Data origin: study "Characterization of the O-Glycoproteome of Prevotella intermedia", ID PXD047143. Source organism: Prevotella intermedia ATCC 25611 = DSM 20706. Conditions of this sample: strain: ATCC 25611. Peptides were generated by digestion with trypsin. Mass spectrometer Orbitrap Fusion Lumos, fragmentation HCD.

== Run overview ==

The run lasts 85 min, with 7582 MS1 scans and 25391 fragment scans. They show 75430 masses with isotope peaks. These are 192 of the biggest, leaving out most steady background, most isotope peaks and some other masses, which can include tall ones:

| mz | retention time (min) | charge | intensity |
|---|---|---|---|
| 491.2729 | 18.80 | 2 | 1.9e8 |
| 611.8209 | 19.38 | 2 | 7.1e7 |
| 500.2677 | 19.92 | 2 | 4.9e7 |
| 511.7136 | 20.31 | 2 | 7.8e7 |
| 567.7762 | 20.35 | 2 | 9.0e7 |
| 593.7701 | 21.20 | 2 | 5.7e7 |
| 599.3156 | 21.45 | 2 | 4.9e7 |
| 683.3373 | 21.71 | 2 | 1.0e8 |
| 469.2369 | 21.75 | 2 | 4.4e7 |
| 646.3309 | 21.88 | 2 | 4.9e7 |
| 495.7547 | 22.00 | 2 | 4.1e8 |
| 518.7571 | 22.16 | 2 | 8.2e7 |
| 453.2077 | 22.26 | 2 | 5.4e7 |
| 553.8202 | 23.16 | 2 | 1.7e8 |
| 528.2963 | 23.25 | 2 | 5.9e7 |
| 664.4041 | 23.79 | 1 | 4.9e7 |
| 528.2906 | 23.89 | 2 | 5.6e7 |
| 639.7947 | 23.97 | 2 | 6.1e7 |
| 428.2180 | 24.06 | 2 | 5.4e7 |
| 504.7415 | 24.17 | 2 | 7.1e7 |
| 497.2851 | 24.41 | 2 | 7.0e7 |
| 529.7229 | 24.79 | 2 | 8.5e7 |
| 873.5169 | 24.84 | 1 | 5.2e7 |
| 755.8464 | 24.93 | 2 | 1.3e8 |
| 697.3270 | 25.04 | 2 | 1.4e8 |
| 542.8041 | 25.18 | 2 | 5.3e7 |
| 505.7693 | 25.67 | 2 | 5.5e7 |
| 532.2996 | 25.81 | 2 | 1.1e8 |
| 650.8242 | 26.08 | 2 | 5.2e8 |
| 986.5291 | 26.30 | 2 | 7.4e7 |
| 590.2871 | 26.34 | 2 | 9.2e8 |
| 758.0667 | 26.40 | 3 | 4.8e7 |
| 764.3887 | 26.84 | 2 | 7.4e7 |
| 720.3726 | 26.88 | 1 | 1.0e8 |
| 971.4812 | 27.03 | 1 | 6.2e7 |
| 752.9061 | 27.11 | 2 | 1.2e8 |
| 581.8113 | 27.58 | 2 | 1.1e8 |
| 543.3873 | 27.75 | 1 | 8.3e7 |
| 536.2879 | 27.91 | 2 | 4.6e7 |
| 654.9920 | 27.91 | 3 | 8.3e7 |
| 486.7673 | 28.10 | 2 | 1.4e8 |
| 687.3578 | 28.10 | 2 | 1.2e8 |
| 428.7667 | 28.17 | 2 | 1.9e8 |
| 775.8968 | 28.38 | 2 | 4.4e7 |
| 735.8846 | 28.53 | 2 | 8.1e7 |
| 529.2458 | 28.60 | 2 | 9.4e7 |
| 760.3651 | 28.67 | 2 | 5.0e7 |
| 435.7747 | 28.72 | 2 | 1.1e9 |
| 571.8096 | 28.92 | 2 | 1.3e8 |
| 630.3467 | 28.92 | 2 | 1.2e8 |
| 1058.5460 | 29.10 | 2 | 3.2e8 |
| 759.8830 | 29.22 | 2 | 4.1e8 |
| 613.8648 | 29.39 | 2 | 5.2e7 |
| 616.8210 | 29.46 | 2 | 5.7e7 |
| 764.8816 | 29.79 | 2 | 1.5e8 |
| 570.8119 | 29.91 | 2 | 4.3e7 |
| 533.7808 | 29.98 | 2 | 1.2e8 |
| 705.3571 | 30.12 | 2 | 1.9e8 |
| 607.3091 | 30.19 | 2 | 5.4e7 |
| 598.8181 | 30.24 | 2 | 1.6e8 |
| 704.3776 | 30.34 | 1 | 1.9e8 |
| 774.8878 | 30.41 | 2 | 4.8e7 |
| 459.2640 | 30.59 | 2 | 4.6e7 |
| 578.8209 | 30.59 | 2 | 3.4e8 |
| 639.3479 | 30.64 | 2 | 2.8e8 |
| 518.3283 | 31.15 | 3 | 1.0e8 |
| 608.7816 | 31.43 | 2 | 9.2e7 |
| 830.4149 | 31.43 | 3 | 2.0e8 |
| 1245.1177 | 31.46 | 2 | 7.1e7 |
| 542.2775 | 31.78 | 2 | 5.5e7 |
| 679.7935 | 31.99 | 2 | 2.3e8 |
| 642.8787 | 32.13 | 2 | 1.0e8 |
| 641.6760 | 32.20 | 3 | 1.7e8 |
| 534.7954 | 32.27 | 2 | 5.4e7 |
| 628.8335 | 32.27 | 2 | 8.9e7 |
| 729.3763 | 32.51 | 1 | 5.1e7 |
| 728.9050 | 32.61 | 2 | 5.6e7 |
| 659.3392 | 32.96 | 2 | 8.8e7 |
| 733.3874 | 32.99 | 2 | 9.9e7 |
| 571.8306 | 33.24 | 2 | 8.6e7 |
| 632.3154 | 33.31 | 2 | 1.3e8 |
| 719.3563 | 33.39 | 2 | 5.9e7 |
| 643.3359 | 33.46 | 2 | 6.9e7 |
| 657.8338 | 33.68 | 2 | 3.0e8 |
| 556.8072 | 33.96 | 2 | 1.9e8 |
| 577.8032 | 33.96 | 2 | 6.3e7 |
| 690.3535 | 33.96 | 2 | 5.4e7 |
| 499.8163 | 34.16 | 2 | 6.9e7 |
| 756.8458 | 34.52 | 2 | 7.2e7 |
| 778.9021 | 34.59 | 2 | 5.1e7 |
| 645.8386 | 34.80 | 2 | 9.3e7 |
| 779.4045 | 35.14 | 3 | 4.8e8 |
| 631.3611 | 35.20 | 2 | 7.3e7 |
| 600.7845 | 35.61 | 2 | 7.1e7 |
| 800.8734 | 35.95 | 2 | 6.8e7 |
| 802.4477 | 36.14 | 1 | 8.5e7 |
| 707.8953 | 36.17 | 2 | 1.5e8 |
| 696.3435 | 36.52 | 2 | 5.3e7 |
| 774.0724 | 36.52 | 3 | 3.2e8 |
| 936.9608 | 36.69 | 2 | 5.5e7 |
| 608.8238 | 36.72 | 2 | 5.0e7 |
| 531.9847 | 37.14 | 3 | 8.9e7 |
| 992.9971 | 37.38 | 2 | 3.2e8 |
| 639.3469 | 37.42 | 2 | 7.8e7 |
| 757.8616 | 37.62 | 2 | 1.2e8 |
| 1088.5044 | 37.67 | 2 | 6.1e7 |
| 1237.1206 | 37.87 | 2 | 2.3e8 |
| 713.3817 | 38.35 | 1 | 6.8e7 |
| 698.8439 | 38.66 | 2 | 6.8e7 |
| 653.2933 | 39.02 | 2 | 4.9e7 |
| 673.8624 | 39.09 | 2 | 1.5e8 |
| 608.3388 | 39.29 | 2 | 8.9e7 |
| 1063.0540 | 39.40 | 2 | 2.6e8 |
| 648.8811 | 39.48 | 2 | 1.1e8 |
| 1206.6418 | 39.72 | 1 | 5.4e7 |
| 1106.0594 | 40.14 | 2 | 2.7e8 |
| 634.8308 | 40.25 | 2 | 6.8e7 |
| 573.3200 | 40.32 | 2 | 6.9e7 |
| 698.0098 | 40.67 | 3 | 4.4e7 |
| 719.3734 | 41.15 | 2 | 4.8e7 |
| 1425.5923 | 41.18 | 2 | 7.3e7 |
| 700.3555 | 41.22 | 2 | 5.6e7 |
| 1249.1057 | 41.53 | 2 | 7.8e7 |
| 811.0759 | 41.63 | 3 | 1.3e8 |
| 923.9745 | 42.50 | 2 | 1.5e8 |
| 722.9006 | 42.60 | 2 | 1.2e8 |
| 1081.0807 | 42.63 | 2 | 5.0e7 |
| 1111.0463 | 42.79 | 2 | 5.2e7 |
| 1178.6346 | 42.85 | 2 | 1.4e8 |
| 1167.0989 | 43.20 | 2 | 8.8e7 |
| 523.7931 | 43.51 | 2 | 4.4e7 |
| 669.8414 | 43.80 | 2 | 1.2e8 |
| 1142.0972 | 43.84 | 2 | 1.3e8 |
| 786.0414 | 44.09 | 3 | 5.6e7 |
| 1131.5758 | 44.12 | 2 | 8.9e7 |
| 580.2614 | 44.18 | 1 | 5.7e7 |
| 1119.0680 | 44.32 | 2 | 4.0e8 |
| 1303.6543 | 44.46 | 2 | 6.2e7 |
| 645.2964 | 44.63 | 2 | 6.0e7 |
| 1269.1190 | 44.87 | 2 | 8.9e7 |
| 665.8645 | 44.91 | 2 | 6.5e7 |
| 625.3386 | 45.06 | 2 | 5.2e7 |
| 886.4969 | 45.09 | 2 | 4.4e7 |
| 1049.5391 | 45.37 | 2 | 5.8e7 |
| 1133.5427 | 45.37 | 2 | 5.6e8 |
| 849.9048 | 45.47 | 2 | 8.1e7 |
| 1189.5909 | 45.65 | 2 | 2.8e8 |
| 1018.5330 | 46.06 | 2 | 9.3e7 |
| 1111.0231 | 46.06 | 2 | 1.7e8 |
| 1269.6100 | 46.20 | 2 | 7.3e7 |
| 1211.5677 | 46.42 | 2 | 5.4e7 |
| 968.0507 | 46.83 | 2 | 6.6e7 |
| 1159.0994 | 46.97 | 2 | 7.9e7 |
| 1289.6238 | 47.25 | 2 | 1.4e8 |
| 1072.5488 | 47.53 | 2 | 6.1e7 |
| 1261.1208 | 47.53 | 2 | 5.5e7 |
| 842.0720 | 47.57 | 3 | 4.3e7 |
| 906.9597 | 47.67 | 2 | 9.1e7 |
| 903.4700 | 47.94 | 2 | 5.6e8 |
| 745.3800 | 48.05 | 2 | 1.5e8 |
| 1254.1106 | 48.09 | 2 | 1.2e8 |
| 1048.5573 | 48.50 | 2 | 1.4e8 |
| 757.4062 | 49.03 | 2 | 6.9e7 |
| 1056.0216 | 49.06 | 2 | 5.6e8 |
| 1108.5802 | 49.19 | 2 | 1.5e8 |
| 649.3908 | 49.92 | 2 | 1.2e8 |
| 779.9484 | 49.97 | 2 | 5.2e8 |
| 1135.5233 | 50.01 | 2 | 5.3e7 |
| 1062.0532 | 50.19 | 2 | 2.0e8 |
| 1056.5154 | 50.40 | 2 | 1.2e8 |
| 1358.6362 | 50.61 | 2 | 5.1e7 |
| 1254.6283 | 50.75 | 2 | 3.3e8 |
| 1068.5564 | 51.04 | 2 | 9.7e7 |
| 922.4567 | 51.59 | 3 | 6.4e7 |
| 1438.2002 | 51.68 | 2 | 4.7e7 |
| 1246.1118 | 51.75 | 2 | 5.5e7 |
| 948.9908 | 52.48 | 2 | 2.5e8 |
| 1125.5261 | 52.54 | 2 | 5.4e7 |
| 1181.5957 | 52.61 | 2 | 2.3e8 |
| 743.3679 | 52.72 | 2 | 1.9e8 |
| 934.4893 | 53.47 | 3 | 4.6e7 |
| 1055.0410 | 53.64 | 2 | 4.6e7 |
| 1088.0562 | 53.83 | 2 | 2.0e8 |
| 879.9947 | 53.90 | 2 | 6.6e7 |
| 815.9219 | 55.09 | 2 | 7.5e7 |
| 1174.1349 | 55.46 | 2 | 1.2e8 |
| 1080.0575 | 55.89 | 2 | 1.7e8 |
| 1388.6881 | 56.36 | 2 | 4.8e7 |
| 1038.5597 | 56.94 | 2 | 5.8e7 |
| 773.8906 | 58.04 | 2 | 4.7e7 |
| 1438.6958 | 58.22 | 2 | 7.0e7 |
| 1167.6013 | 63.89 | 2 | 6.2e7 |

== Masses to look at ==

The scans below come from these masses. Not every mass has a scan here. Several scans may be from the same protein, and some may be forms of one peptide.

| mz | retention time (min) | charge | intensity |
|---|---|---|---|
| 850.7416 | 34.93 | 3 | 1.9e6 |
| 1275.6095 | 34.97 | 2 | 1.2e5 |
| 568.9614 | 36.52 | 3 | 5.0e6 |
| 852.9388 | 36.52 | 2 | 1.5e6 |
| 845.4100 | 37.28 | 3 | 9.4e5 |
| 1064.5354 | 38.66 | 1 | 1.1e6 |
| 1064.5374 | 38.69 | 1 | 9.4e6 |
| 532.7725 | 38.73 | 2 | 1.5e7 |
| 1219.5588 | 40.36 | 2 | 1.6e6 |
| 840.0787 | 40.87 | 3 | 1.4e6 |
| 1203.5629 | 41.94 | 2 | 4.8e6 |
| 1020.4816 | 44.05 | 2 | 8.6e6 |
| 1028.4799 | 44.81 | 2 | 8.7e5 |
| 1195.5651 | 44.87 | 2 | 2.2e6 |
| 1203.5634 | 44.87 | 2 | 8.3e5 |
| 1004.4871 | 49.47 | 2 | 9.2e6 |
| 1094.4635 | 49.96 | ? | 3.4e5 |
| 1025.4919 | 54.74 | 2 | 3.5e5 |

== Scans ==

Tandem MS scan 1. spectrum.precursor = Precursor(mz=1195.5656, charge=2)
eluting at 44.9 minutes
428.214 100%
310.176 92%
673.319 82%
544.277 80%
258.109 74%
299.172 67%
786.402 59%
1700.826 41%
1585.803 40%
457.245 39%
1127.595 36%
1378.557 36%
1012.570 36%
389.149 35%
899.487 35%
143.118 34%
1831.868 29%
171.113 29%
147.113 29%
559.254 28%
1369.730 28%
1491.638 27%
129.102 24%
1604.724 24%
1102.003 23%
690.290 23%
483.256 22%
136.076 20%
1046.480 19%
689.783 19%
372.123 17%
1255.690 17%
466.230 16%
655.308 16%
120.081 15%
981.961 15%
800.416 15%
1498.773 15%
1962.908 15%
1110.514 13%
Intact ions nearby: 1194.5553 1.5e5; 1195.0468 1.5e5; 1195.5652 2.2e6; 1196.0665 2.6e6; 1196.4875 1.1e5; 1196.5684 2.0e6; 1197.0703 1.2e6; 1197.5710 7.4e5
What it could be:
1. AVQEMMDSENKDLLIESFYK 99%
Fragment assignments: imm. F = 120.08, y1-H2O = 129.10, imm. Y = 136.08, a2 = 143.12, y1 = 147.11, b2 = 171.11, internal-QE = 258.11, b3 = 299.17, y2 = 310.18, internal-QEM = 389.15, b4 = 428.21, y3 = 457.25, y4 = 544.28, b5 = 559.25, y5-H2O = 655.31, y5 = 673.32, b12^2 = 689.78, b6 = 690.29, y6 = 786.40, y7 = 899.49, y16^2 = 981.96, y8 = 1012.57, y17^2 = 1046.48, y18-NH3^2 = 1102.00, y18^2 = 1110.51, y9 = 1127.60, y10 = 1255.69, y11 = 1369.73, b12 = 1378.56, b13 = 1491.64, y12 = 1498.77, y13 = 1585.80, b14 = 1604.72, y14 = 1700.83, y15 = 1831.87, y16 = 1962.91

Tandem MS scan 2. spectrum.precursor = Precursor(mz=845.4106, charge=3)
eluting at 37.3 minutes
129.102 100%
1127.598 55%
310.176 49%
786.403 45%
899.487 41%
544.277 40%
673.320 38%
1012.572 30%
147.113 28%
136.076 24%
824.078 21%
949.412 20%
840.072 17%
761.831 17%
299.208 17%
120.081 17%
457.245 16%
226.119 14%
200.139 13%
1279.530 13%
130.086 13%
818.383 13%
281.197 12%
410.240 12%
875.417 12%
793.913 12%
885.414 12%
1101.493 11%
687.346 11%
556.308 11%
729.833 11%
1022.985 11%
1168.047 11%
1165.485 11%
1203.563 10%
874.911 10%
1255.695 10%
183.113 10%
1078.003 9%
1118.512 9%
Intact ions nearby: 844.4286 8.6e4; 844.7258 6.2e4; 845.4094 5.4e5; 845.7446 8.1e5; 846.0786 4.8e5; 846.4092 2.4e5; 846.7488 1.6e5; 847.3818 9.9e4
Compared with scan 1, the neutral mass is about 144.09 Da heavier. The peaks in common include scan 1's y3, y4, y5, y6, y7, y8, y9 and y10. Moved by the same mass, divided by the ion's charge: scan 1's b12^2 to 761.83 (b13^2 here), y17^2 to 1118.51 (y18^2 here).
What it could be:
1. KAVQEMM(ox)DSENKDLLIESFYK 85%
2. KAVQEM(ox)MDSENKDLLIESFYK 15%
Same sequence; the site is what is uncertain.
Fragment assignments, taking the likeliest candidate: imm. F = 120.08, y1-H2O = 129.10, y1-NH3 = 130.09, imm. Y = 136.08, y1 = 147.11, b2-NH3 = 183.11, b2 = 200.14, b3-H2O = 281.20, b3 = 299.21, y2 = 310.18, b4-NH3 = 410.24, y3 = 457.25, y4 = 544.28, b5 = 556.31, y5 = 673.32, b6 = 687.35, b13^2 = 761.83, y6 = 786.40, parent-CH4SO^3 = 824.08, b15^2 = 874.91, b15^2 13C = 875.42, b8-CH4SO = 885.41, y7 = 899.49, b8 = 949.41, y8 = 1012.57, b10-CH4SO = 1101.49, y18^2 = 1118.51, y9 = 1127.60, b10 = 1165.49, y19^2 = 1168.05, y20^2 = 1203.56, y10 = 1255.70, b11 = 1279.53

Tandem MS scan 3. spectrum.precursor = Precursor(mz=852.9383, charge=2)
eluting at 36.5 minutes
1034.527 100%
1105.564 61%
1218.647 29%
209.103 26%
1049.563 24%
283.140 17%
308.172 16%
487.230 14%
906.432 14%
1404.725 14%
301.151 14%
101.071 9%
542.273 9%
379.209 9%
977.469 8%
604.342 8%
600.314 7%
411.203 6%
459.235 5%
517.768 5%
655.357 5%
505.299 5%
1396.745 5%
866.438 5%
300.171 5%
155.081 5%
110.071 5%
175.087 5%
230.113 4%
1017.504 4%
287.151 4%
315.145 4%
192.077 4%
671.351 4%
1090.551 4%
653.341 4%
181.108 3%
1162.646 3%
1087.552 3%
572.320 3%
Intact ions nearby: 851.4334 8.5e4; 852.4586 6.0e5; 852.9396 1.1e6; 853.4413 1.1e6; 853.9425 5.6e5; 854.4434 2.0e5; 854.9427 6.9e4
What it could be:
1. ATQWLAPAFDEATRK 90%
Fragment assignments: imm. Q = 101.07, b2-H2O = 155.08, internal-TQ = 230.11, b3-H2O = 283.14, internal-QW-CO = 287.15, internal-WL = 300.17, b3 = 301.15, internal-QW = 315.15, a4 = 459.24, b4 = 487.23, y9^2 = 517.77, a5 = 572.32, b5 = 600.31, y5 = 604.34, b6-H2O = 653.34, b6 = 671.35, y7 = 866.44, y9-NH3 = 1017.50, y9 = 1034.53, y10-H2O = 1087.55, y10 = 1105.56, y11 = 1218.65, y12 = 1404.73
Likely also present: AHVAYIPNGYITGLSK (2+, m/z 852.46): b2 = 209.10, b3 = 308.17, b4 = 379.21, y5 = 505.30, b5 = 542.27, b6 = 655.36, y10 = 1049.56, y11 = 1162.65, y13 = 1396.75

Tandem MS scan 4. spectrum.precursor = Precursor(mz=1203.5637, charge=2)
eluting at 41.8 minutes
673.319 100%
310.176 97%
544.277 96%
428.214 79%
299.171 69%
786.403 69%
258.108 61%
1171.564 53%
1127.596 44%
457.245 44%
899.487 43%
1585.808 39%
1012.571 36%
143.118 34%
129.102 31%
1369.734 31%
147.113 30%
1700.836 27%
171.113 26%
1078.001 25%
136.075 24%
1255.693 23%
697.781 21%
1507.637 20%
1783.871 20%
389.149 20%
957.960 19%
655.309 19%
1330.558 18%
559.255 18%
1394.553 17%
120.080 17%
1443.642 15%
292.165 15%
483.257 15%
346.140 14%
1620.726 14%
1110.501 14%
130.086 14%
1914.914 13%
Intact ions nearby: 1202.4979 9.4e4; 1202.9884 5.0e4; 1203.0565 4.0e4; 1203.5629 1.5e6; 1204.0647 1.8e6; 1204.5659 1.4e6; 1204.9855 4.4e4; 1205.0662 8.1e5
Against scan 1, this peptide measures about 16.00 Da heavier. Shared peaks include scan 1's y6, y7, y8, y9, y10, y11, y13 and y14. Shifted by that mass, divided by the ion's charge: that scan's b12 to 1394.55, b12^2 to 697.78, b13 to 1507.64, b14 to 1620.73.
What it could be:
1. AVQEMM(ox)DSENKDLLIESFYK 95%
Fragment assignments: imm. F = 120.08, y1-H2O = 129.10, y1-NH3 = 130.09, imm. Y = 136.08, a2 = 143.12, y1 = 147.11, b2 = 171.11, internal-QE = 258.11, y2-H2O = 292.17, b3 = 299.17, y2 = 310.18, internal-QEM = 389.15, b4 = 428.21, y3 = 457.25, y4 = 544.28, b5 = 559.26, y5-H2O = 655.31, y5 = 673.32, b12^2 = 697.78, y6 = 786.40, y7 = 899.49, y8 = 1012.57, y9 = 1127.60, parent-CH4SO^2 = 1171.56, y10 = 1255.69, b12-CH4SO = 1330.56, y11 = 1369.73, b12 = 1394.55, b13-CH4SO = 1443.64, b13 = 1507.64, y13 = 1585.81, b14 = 1620.73, y14 = 1700.84, y15-CH4SO = 1783.87, y16-CH4SO = 1914.91

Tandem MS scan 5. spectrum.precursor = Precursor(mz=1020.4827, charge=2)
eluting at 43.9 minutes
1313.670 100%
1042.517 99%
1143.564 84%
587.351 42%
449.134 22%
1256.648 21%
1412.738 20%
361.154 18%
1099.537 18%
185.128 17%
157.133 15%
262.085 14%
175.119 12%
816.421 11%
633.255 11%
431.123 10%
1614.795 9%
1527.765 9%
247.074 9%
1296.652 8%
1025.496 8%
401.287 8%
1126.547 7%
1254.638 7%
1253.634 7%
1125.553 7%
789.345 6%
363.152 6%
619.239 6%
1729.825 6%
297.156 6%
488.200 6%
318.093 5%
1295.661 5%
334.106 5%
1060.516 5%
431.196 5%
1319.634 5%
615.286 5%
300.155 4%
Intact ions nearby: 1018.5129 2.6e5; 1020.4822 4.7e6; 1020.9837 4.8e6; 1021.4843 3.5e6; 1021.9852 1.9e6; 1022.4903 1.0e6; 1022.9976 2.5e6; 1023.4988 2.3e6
What it could be:
1. M(ox)NVYTVGM(ox)ATQGFANYLK 60%
Fragment assignments: b2 = 262.09, b3-CH4SO = 297.16, b3 = 361.15

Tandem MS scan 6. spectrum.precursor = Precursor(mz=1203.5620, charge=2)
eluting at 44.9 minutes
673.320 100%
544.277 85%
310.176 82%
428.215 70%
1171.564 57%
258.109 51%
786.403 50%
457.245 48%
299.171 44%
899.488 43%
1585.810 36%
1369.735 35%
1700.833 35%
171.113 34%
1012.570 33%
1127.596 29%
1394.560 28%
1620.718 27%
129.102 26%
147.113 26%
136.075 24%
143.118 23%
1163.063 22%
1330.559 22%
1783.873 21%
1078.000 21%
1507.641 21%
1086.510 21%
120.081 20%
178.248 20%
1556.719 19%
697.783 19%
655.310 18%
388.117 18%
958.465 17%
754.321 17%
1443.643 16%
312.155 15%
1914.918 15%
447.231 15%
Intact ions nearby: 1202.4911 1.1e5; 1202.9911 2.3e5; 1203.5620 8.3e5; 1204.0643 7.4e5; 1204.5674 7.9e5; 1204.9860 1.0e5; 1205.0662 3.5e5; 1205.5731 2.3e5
Same precursor as scan 4, but 3 min later. The peaks in common include scan 4's y5, y6, y7, y8, y9, y11, y13 and y14.
What it could be:
1. AVQEMM(ox)DSENKDLLIESFYK 60%
2. AVQEM(ox)MDSENKDLLIESFYK 35%
Same sequence; the site is what is uncertain.
Fragment assignments, taking the likeliest candidate: imm. F = 120.08, y1-H2O = 129.10, imm. Y = 136.08, a2 = 143.12, y1 = 147.11, b2 = 171.11, internal-QE = 258.11, b3 = 299.17, y2 = 310.18, b4 = 428.22, y3 = 457.25, y4 = 544.28, y5-H2O = 655.31, y5 = 673.32, b12^2 = 697.78, b13^2 = 754.32, y6 = 786.40, y7 = 899.49, y8 = 1012.57, y9 = 1127.60, parent-CH4SO^2 = 1171.56, b12-CH4SO = 1330.56, y11 = 1369.74, b12 = 1394.56, b13-CH4SO = 1443.64, b13 = 1507.64, b14-CH4SO = 1556.72, y13 = 1585.81, b14 = 1620.72, y14 = 1700.83, y15-CH4SO = 1783.87, y16-CH4SO = 1914.92

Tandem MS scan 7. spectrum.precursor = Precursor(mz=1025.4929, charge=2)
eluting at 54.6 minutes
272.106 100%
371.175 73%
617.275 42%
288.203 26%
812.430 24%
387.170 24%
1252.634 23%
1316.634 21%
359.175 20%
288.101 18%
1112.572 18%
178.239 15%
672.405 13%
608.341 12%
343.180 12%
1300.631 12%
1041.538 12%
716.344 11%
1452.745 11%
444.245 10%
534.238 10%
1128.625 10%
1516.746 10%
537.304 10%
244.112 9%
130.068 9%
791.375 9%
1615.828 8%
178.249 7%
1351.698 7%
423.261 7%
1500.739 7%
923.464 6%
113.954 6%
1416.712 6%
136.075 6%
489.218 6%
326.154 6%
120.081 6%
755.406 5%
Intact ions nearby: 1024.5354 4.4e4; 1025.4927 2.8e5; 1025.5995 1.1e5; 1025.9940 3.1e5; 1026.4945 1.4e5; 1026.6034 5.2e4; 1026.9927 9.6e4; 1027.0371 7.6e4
What it could be:
1. (+26)-MNVYTVGM(ox)ATQGFANYLK 90%
Fragment assignments: imm. F = 120.08, a1 = 130.07, imm. Y = 136.08, a2 = 244.11, b2 = 272.11, a3 = 343.18, b3 = 371.18, y3 = 423.26, b4 = 534.24, y4 = 537.30, y5 = 608.34, b5-H2O = 617.28, b6-H2O = 716.34, y6 = 755.41, b7 = 791.38, y7 = 812.43, y8-NH3 = 923.46, y9 = 1041.54, y10 = 1112.57, y12-CH4SO = 1252.63, y12 = 1316.63, y13-CH4SO = 1351.70, y14-CH4SO = 1452.75, y14 = 1516.75

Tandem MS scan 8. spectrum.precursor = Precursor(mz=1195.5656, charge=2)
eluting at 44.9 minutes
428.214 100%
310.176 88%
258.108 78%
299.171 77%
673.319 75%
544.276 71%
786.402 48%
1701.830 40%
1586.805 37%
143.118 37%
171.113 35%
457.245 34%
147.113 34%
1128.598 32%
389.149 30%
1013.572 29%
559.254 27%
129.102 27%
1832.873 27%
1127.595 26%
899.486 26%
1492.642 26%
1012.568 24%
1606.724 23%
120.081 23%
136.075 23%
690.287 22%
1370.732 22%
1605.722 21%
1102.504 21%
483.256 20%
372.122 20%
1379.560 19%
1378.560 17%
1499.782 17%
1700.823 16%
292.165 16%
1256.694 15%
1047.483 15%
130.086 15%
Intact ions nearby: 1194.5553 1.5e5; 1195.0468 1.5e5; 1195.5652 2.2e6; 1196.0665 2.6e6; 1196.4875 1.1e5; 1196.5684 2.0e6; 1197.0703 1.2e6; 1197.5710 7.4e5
The same precursor as scan 1 and at about the same time. Shared peaks include scan 1's y3, y4, y5, y6, y7, y8, y9 and y14.
What it could be:
1. AVQEMMDSENKDLLIESFYK 99%
Fragment assignments: imm. F = 120.08, y1-H2O = 129.10, y1-NH3 = 130.09, imm. Y = 136.08, a2 = 143.12, y1 = 147.11, b2 = 171.11, internal-QE = 258.11, y2-H2O = 292.17, b3 = 299.17, y2 = 310.18, internal-QEM = 389.15, b4 = 428.21, y3 = 457.25, y4 = 544.28, b5 = 559.25, y5 = 673.32, b6 = 690.29, y6 = 786.40, y7 = 899.49, y8 = 1012.57, y8 13C = 1013.57, y9 = 1127.60, y9 13C = 1128.60, b12 = 1378.56, b12 13C = 1379.56, y14 = 1700.82

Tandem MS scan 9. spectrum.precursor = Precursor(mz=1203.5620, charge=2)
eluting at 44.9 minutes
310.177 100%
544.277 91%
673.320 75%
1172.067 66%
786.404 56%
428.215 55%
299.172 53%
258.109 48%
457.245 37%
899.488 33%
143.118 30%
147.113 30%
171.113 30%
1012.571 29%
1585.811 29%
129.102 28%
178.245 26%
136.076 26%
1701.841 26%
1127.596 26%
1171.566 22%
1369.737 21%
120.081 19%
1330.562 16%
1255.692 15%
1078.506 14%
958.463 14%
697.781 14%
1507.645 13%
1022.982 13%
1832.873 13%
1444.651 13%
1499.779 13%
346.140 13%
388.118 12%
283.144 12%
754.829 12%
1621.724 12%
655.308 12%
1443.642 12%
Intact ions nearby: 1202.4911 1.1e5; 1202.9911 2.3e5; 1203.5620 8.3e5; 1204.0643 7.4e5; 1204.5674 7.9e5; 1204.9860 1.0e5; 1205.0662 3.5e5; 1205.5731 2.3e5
Same precursor as scan 4, but 3 min later. Recurring here: that scan's y5, y6, y7, y8, y9, y10, y11 and y13.
What it could be:
1. AVQEMM(ox)DSENKDLLIESFYK 70%
2. AVQEM(ox)MDSENKDLLIESFYK 30%
Same sequence; the site is what is uncertain.
Fragment assignments, taking the likeliest candidate: imm. F = 120.08, y1-H2O = 129.10, imm. Y = 136.08, a2 = 143.12, y1 = 147.11, b2 = 171.11, internal-QE = 258.11, b3 = 299.17, y2 = 310.18, b4 = 428.22, y3 = 457.25, y4 = 544.28, y5-H2O = 655.31, y5 = 673.32, b12^2 = 697.78, y6 = 786.40, y7 = 899.49, y8 = 1012.57, y9 = 1127.60, parent-CH4SO^2 = 1171.57, y10 = 1255.69, b12-CH4SO = 1330.56, y11 = 1369.74, b13-CH4SO = 1443.64, b13-CH4SO 13C = 1444.65, b13 = 1507.65, y13 = 1585.81

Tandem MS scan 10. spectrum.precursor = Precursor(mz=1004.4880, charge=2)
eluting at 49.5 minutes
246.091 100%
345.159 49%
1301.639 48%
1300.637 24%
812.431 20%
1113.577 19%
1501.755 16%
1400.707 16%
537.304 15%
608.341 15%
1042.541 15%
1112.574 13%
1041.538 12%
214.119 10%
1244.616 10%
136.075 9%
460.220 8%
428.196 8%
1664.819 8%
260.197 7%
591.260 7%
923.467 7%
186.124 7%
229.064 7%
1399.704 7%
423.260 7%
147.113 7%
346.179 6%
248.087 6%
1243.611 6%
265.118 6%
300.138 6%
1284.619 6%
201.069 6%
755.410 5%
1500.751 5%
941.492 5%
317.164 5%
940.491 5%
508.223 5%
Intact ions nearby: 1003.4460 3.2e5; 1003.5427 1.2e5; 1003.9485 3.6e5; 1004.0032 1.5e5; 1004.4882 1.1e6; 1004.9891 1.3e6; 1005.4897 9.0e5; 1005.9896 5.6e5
Relative to scan 7, this peptide measures about 42.01 Da lighter. Recurring here: scan 7's y3, y4, y5, y6, y7, y9 and y10.
What it could be:
1. MNVYTVGMATQGFANYLK 99%
Fragment assignments: imm. Y = 136.08, y1 = 147.11, internal-NV-CO = 186.12, internal-NV = 214.12, b2-NH3 = 229.06, b2 = 246.09, y2 = 260.20, internal-YT = 265.12, a3 = 317.16, b3 = 345.16, y3 = 423.26, b4 = 508.22, y4 = 537.30, b5-H2O = 591.26, y5 = 608.34, y6 = 755.41, y7 = 812.43, y8-NH3 = 923.47, y8 = 940.49, y8 13C = 941.49, y9 = 1041.54, y9 13C = 1042.54, y10 = 1112.57, y11 = 1243.61, y12 = 1300.64, y13 = 1399.70, y14 = 1500.75

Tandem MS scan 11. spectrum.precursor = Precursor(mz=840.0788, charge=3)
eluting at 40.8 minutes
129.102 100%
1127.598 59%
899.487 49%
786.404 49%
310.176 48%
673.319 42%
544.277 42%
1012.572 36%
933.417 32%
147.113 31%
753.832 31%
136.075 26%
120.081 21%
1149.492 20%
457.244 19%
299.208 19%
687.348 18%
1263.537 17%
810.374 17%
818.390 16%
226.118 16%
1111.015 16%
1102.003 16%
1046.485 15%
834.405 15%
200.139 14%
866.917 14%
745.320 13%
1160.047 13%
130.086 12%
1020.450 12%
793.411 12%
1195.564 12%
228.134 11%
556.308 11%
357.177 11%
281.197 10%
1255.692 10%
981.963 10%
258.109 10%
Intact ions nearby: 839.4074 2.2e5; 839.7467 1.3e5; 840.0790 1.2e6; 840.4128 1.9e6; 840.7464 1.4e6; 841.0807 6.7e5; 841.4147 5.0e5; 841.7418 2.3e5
Relative to scan 2, this peptide measures about 16.00 Da lighter. The peaks in common include that scan's y3, y4, y5, y6, y7, y8, y9 and y10. Moved by the same mass, divided by the ion's charge: scan 2's b8 to 933.42, b10 to 1149.49, b11 to 1263.54, b13^2 to 753.83, b15^2 to 866.92.
What it could be:
1. KAVQEMMDSENKDLLIESFYK 99%
Fragment assignments: imm. F = 120.08, y1-H2O = 129.10, y1-NH3 = 130.09, imm. Y = 136.08, y1 = 147.11, b2 = 200.14, internal-VQ = 228.13, internal-QE = 258.11, b3-H2O = 281.20, b3 = 299.21, y2 = 310.18, internal-VQE = 357.18, y3 = 457.24, y4 = 544.28, b5 = 556.31, y5 = 673.32, b6 = 687.35, b13-NH3^2 = 745.32, b13^2 = 753.83, y6 = 786.40, y13^2 = 793.41, b14^2 = 810.37, b7 = 818.39, parent-NH3^3 = 834.41, b15^2 = 866.92, y7 = 899.49, b8 = 933.42, y16^2 = 981.96, y8 = 1012.57, b9 = 1020.45, y17^2 = 1046.49, y18-NH3^2 = 1102.00, y9 = 1127.60, b10 = 1149.49, y19^2 = 1160.05, y20^2 = 1195.56, y10 = 1255.69, b11 = 1263.54

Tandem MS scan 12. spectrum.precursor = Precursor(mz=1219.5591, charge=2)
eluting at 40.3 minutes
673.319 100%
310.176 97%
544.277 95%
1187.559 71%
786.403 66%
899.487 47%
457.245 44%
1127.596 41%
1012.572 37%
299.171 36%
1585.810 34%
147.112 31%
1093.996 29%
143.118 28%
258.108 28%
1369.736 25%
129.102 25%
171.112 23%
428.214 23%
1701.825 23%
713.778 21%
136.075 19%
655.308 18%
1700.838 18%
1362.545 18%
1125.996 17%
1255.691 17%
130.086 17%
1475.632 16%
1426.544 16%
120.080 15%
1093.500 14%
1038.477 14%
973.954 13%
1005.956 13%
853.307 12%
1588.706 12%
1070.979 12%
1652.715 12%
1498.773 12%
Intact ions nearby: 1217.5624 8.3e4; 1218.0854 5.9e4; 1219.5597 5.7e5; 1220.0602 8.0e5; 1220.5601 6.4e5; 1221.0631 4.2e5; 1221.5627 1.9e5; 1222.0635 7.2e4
Relative to scan 4, the neutral mass is about 31.99 Da heavier. Recurring here: that scan's y6, y7, y8, y9, y10, y11, y13 and y14. Moved by the same mass, divided by the ion's charge: that scan's b12 to 1426.54, b12^2 to 713.78, b14 to 1652.72.
What it could be:
1. AVQEM(ox)M(diox)DSENKDLLIESFYK 90%
Fragment assignments: imm. F = 120.08, y1-H2O = 129.10, y1-NH3 = 130.09, imm. Y = 136.08, a2 = 143.12, y1 = 147.11, b2 = 171.11, internal-QE = 258.11, b3 = 299.17, y2 = 310.18, b4 = 428.21, y3 = 457.25, y4 = 544.28, y5-H2O = 655.31, y5 = 673.32, b12^2 = 713.78, y6 = 786.40, b7 = 853.31, y7 = 899.49, y16-CH4SO^2 = 973.95, y16^2 = 1005.96, y8 = 1012.57, y18-NH3^2 = 1126.00, y9 = 1127.60, parent-CH4SO^2 = 1187.56, y10 = 1255.69, b12-CH4SO = 1362.55, y11 = 1369.74, b12 = 1426.54, b13-CH4SO = 1475.63, y12 = 1498.77, y13 = 1585.81, b14-CH4SO = 1588.71, b14 = 1652.72, y14 = 1700.84

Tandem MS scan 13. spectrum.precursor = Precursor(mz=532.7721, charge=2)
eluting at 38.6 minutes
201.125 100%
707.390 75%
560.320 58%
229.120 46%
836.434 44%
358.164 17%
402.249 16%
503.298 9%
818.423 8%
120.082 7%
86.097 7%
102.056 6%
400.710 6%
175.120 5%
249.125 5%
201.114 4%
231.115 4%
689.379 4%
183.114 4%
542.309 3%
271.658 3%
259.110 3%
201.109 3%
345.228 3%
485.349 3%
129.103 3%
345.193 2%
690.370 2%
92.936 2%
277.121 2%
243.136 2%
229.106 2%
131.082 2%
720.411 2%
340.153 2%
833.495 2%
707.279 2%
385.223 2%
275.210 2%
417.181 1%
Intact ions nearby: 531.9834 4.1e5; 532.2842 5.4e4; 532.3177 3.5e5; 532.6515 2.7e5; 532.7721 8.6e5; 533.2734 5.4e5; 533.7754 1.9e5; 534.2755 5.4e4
What it could be:
1. DLEFGTGGLR 99%
Fragment assignments: imm. L/I = 86.10, imm. E = 102.06, imm. F = 120.08, y1 = 175.12, a2 = 201.13, b2 = 229.12, internal-LE = 243.14, internal-EF-CO = 249.13, internal-EF-H2O = 259.11, y6-H2O^2 = 271.66, internal-EF = 277.12, b3-H2O = 340.15, y7-H2O^2 = 345.19, y3 = 345.23, b3 = 358.16, y4-NH3 = 385.22, y4 = 402.25, y5 = 503.30, y6-H2O = 542.31, y6 = 560.32, y7-H2O = 689.38, y7-NH3 = 690.37, y7 = 707.39, y8-H2O = 818.42, y8 = 836.43

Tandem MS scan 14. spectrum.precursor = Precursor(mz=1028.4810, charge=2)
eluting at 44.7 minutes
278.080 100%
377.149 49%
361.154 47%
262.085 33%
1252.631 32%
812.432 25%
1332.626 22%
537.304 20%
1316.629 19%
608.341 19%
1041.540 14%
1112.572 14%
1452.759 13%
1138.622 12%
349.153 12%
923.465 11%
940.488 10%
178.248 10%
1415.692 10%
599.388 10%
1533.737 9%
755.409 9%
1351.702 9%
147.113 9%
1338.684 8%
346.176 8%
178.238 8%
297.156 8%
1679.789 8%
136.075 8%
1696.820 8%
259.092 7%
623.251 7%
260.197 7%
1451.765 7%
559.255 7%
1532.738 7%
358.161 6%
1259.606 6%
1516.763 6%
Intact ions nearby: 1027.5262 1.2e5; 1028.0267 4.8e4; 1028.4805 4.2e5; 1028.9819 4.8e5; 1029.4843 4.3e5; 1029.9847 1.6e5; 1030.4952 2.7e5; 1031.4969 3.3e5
Relative to scan 7, this peptide measures about 5.98 Da heavier. Shared peaks include scan 7's y4, y5, y6, y7, y9, y10 and y12. Shifted by that mass: that scan's b2 to 278.08, b3 to 377.15.
What it could be:
1. M(diox)NVYTVGM(ox)ATQGFANYLK 85%
Fragment assignments: imm. Y = 136.08, y1 = 147.11, y2 = 260.20, b2 = 278.08, a3 = 349.15, b3 = 377.15, y4 = 537.30, y5 = 608.34, b5-H2O = 623.25, y6 = 755.41, y7 = 812.43, y8-NH3 = 923.47, y8 = 940.49, y9 = 1041.54, y10 = 1112.57, y12-CH4SO = 1252.63, y11 = 1259.61, y12 = 1316.63, y13-CH4SO = 1351.70, y13 = 1415.69

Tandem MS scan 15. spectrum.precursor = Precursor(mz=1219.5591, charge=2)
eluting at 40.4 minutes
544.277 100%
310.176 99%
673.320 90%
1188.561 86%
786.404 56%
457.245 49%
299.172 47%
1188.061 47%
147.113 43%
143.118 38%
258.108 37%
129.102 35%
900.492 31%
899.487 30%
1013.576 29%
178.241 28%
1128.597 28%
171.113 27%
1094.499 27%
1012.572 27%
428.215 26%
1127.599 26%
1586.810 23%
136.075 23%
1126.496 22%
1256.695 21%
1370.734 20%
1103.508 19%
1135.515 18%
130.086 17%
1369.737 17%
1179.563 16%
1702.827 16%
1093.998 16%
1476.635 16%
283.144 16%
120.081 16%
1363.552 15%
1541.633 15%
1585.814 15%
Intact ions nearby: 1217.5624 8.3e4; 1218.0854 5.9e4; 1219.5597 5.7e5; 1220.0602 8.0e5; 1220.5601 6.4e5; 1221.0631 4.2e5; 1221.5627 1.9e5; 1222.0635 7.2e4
The same precursor as scan 12 and at about the same time. A modification may sit on another residue here, which would move the fragments between the two sites. The peaks in common include that scan's y4, y5, y6, y7, y8, y9, y11 and y13.
What it could be:
1. AVQEM(diox)M(ox)DSENKDLLIESFYK 90%
Fragment assignments: imm. F = 120.08, y1-H2O = 129.10, y1-NH3 = 130.09, imm. Y = 136.08, a2 = 143.12, y1 = 147.11, b2 = 171.11, internal-QE = 258.11, b3 = 299.17, y2 = 310.18, b4 = 428.22, y3 = 457.25, y4 = 544.28, y5 = 673.32, y6 = 786.40, y7 = 899.49, y7 13C = 900.49, y8 = 1012.57, y8 13C = 1013.58, y9 = 1127.60, y9 13C = 1128.60, y11 = 1369.74, y11 13C = 1370.73, y13 = 1585.81, y13 13C = 1586.81

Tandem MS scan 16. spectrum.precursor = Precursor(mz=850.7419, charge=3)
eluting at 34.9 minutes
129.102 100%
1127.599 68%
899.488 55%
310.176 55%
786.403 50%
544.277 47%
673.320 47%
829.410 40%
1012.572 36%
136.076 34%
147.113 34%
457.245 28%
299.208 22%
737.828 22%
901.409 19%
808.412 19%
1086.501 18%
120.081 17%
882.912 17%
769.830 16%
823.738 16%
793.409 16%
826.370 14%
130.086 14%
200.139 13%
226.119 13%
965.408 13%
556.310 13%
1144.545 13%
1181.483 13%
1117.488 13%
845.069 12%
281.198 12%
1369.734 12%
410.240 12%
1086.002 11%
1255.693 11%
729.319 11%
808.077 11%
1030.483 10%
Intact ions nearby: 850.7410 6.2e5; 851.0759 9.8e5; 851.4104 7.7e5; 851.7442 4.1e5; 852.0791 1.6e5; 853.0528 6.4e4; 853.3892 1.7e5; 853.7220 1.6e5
Relative to scan 2, the neutral mass is about 15.99 Da heavier. Recurring here: that scan's y3, y4, y5, y6, y7, y8, y9 and y10. Shifted by that mass, divided by the ion's charge: scan 2's b8 to 965.41, b10 to 1181.48, b13^2 to 769.83, b15^2 to 882.91.
What it could be:
1. KAVQEM(ox)M(ox)DSENKDLLIESFYK 99%
Fragment assignments: imm. F = 120.08, y1-H2O = 129.10, y1-NH3 = 130.09, imm. Y = 136.08, y1 = 147.11, b2 = 200.14, b3-H2O = 281.20, b3 = 299.21, y2 = 310.18, b4-NH3 = 410.24, y3 = 457.25, y4 = 544.28, b5 = 556.31, y5 = 673.32, b13^2 = 769.83, y6 = 786.40, y13^2 = 793.41, b14^2 = 826.37, parent-CH4SO^3 = 829.41, parent-NH3^3 = 845.07, b15^2 = 882.91, y7 = 899.49, b8-CH4SO = 901.41, b8 = 965.41, y8 = 1012.57, b10-CH4SO = 1117.49, y9 = 1127.60, b10 = 1181.48, y10 = 1255.69, y11 = 1369.73

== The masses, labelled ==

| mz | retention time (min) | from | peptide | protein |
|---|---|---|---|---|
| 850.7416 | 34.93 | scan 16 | KAVQEM(ox)M(ox)DSENKDLLIESFYK | Phosphoglucomutase (A0AAJ3RIC5) |
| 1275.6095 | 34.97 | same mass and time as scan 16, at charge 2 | KAVQEM(ox)M(ox)DSENKDLLIESFYK | Phosphoglucomutase (A0AAJ3RIC5) |
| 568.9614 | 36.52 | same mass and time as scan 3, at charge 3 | ATQWLAPAFDEATRK | Phosphoglucomutase (A0AAJ3RIC5) |
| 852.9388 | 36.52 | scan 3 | ATQWLAPAFDEATRK | Phosphoglucomutase (A0AAJ3RIC5) |
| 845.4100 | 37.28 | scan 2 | KAVQEMM(ox)DSENKDLLIESFYK (site uncertain) | Phosphoglucomutase (A0AAJ3RIC5) |
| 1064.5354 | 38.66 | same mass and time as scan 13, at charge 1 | DLEFGTGGLR | Phosphoglucomutase (A0AAJ3RIC5) |
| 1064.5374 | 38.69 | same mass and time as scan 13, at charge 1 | DLEFGTGGLR | Phosphoglucomutase (A0AAJ3RIC5) |
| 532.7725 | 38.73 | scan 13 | DLEFGTGGLR | Phosphoglucomutase (A0AAJ3RIC5) |
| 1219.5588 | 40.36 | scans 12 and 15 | AVQEM(ox)M(diox)DSENKDLLIESFYK | Phosphoglucomutase (A0AAJ3RIC5) |
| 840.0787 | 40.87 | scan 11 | KAVQEMMDSENKDLLIESFYK | Phosphoglucomutase (A0AAJ3RIC5) |
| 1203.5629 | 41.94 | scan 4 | AVQEMM(ox)DSENKDLLIESFYK | Phosphoglucomutase (A0AAJ3RIC5) |
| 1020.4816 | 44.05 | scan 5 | M(ox)NVYTVGM(ox)ATQGFANYLK (uncertain) | Phosphoglucomutase (A0AAJ3RIC5), if the peptide is right |
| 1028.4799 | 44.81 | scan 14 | M(diox)NVYTVGM(ox)ATQGFANYLK | Phosphoglucomutase (A0AAJ3RIC5) |
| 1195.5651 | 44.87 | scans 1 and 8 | AVQEMMDSENKDLLIESFYK | Phosphoglucomutase (A0AAJ3RIC5) |
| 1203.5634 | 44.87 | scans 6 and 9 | AVQEMM(ox)DSENKDLLIESFYK (site uncertain) | Phosphoglucomutase (A0AAJ3RIC5) |
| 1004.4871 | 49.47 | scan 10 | MNVYTVGMATQGFANYLK | Phosphoglucomutase (A0AAJ3RIC5) |
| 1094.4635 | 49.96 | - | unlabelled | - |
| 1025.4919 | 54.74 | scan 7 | (+26)-MNVYTVGM(ox)ATQGFANYLK | Phosphoglucomutase (A0AAJ3RIC5) |

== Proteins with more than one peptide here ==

- Scans 1, 2, 3, 4, 6, 7, 8, 9, 10, 11, 12, 13, 14, 15 and 16: 5 peptides of Phosphoglucomutase (CTI16_10805, A0AAJ3RIC5). These scans cover residues 14-58 and 68-85 of its 581 residues. Scan 5 may belong here too.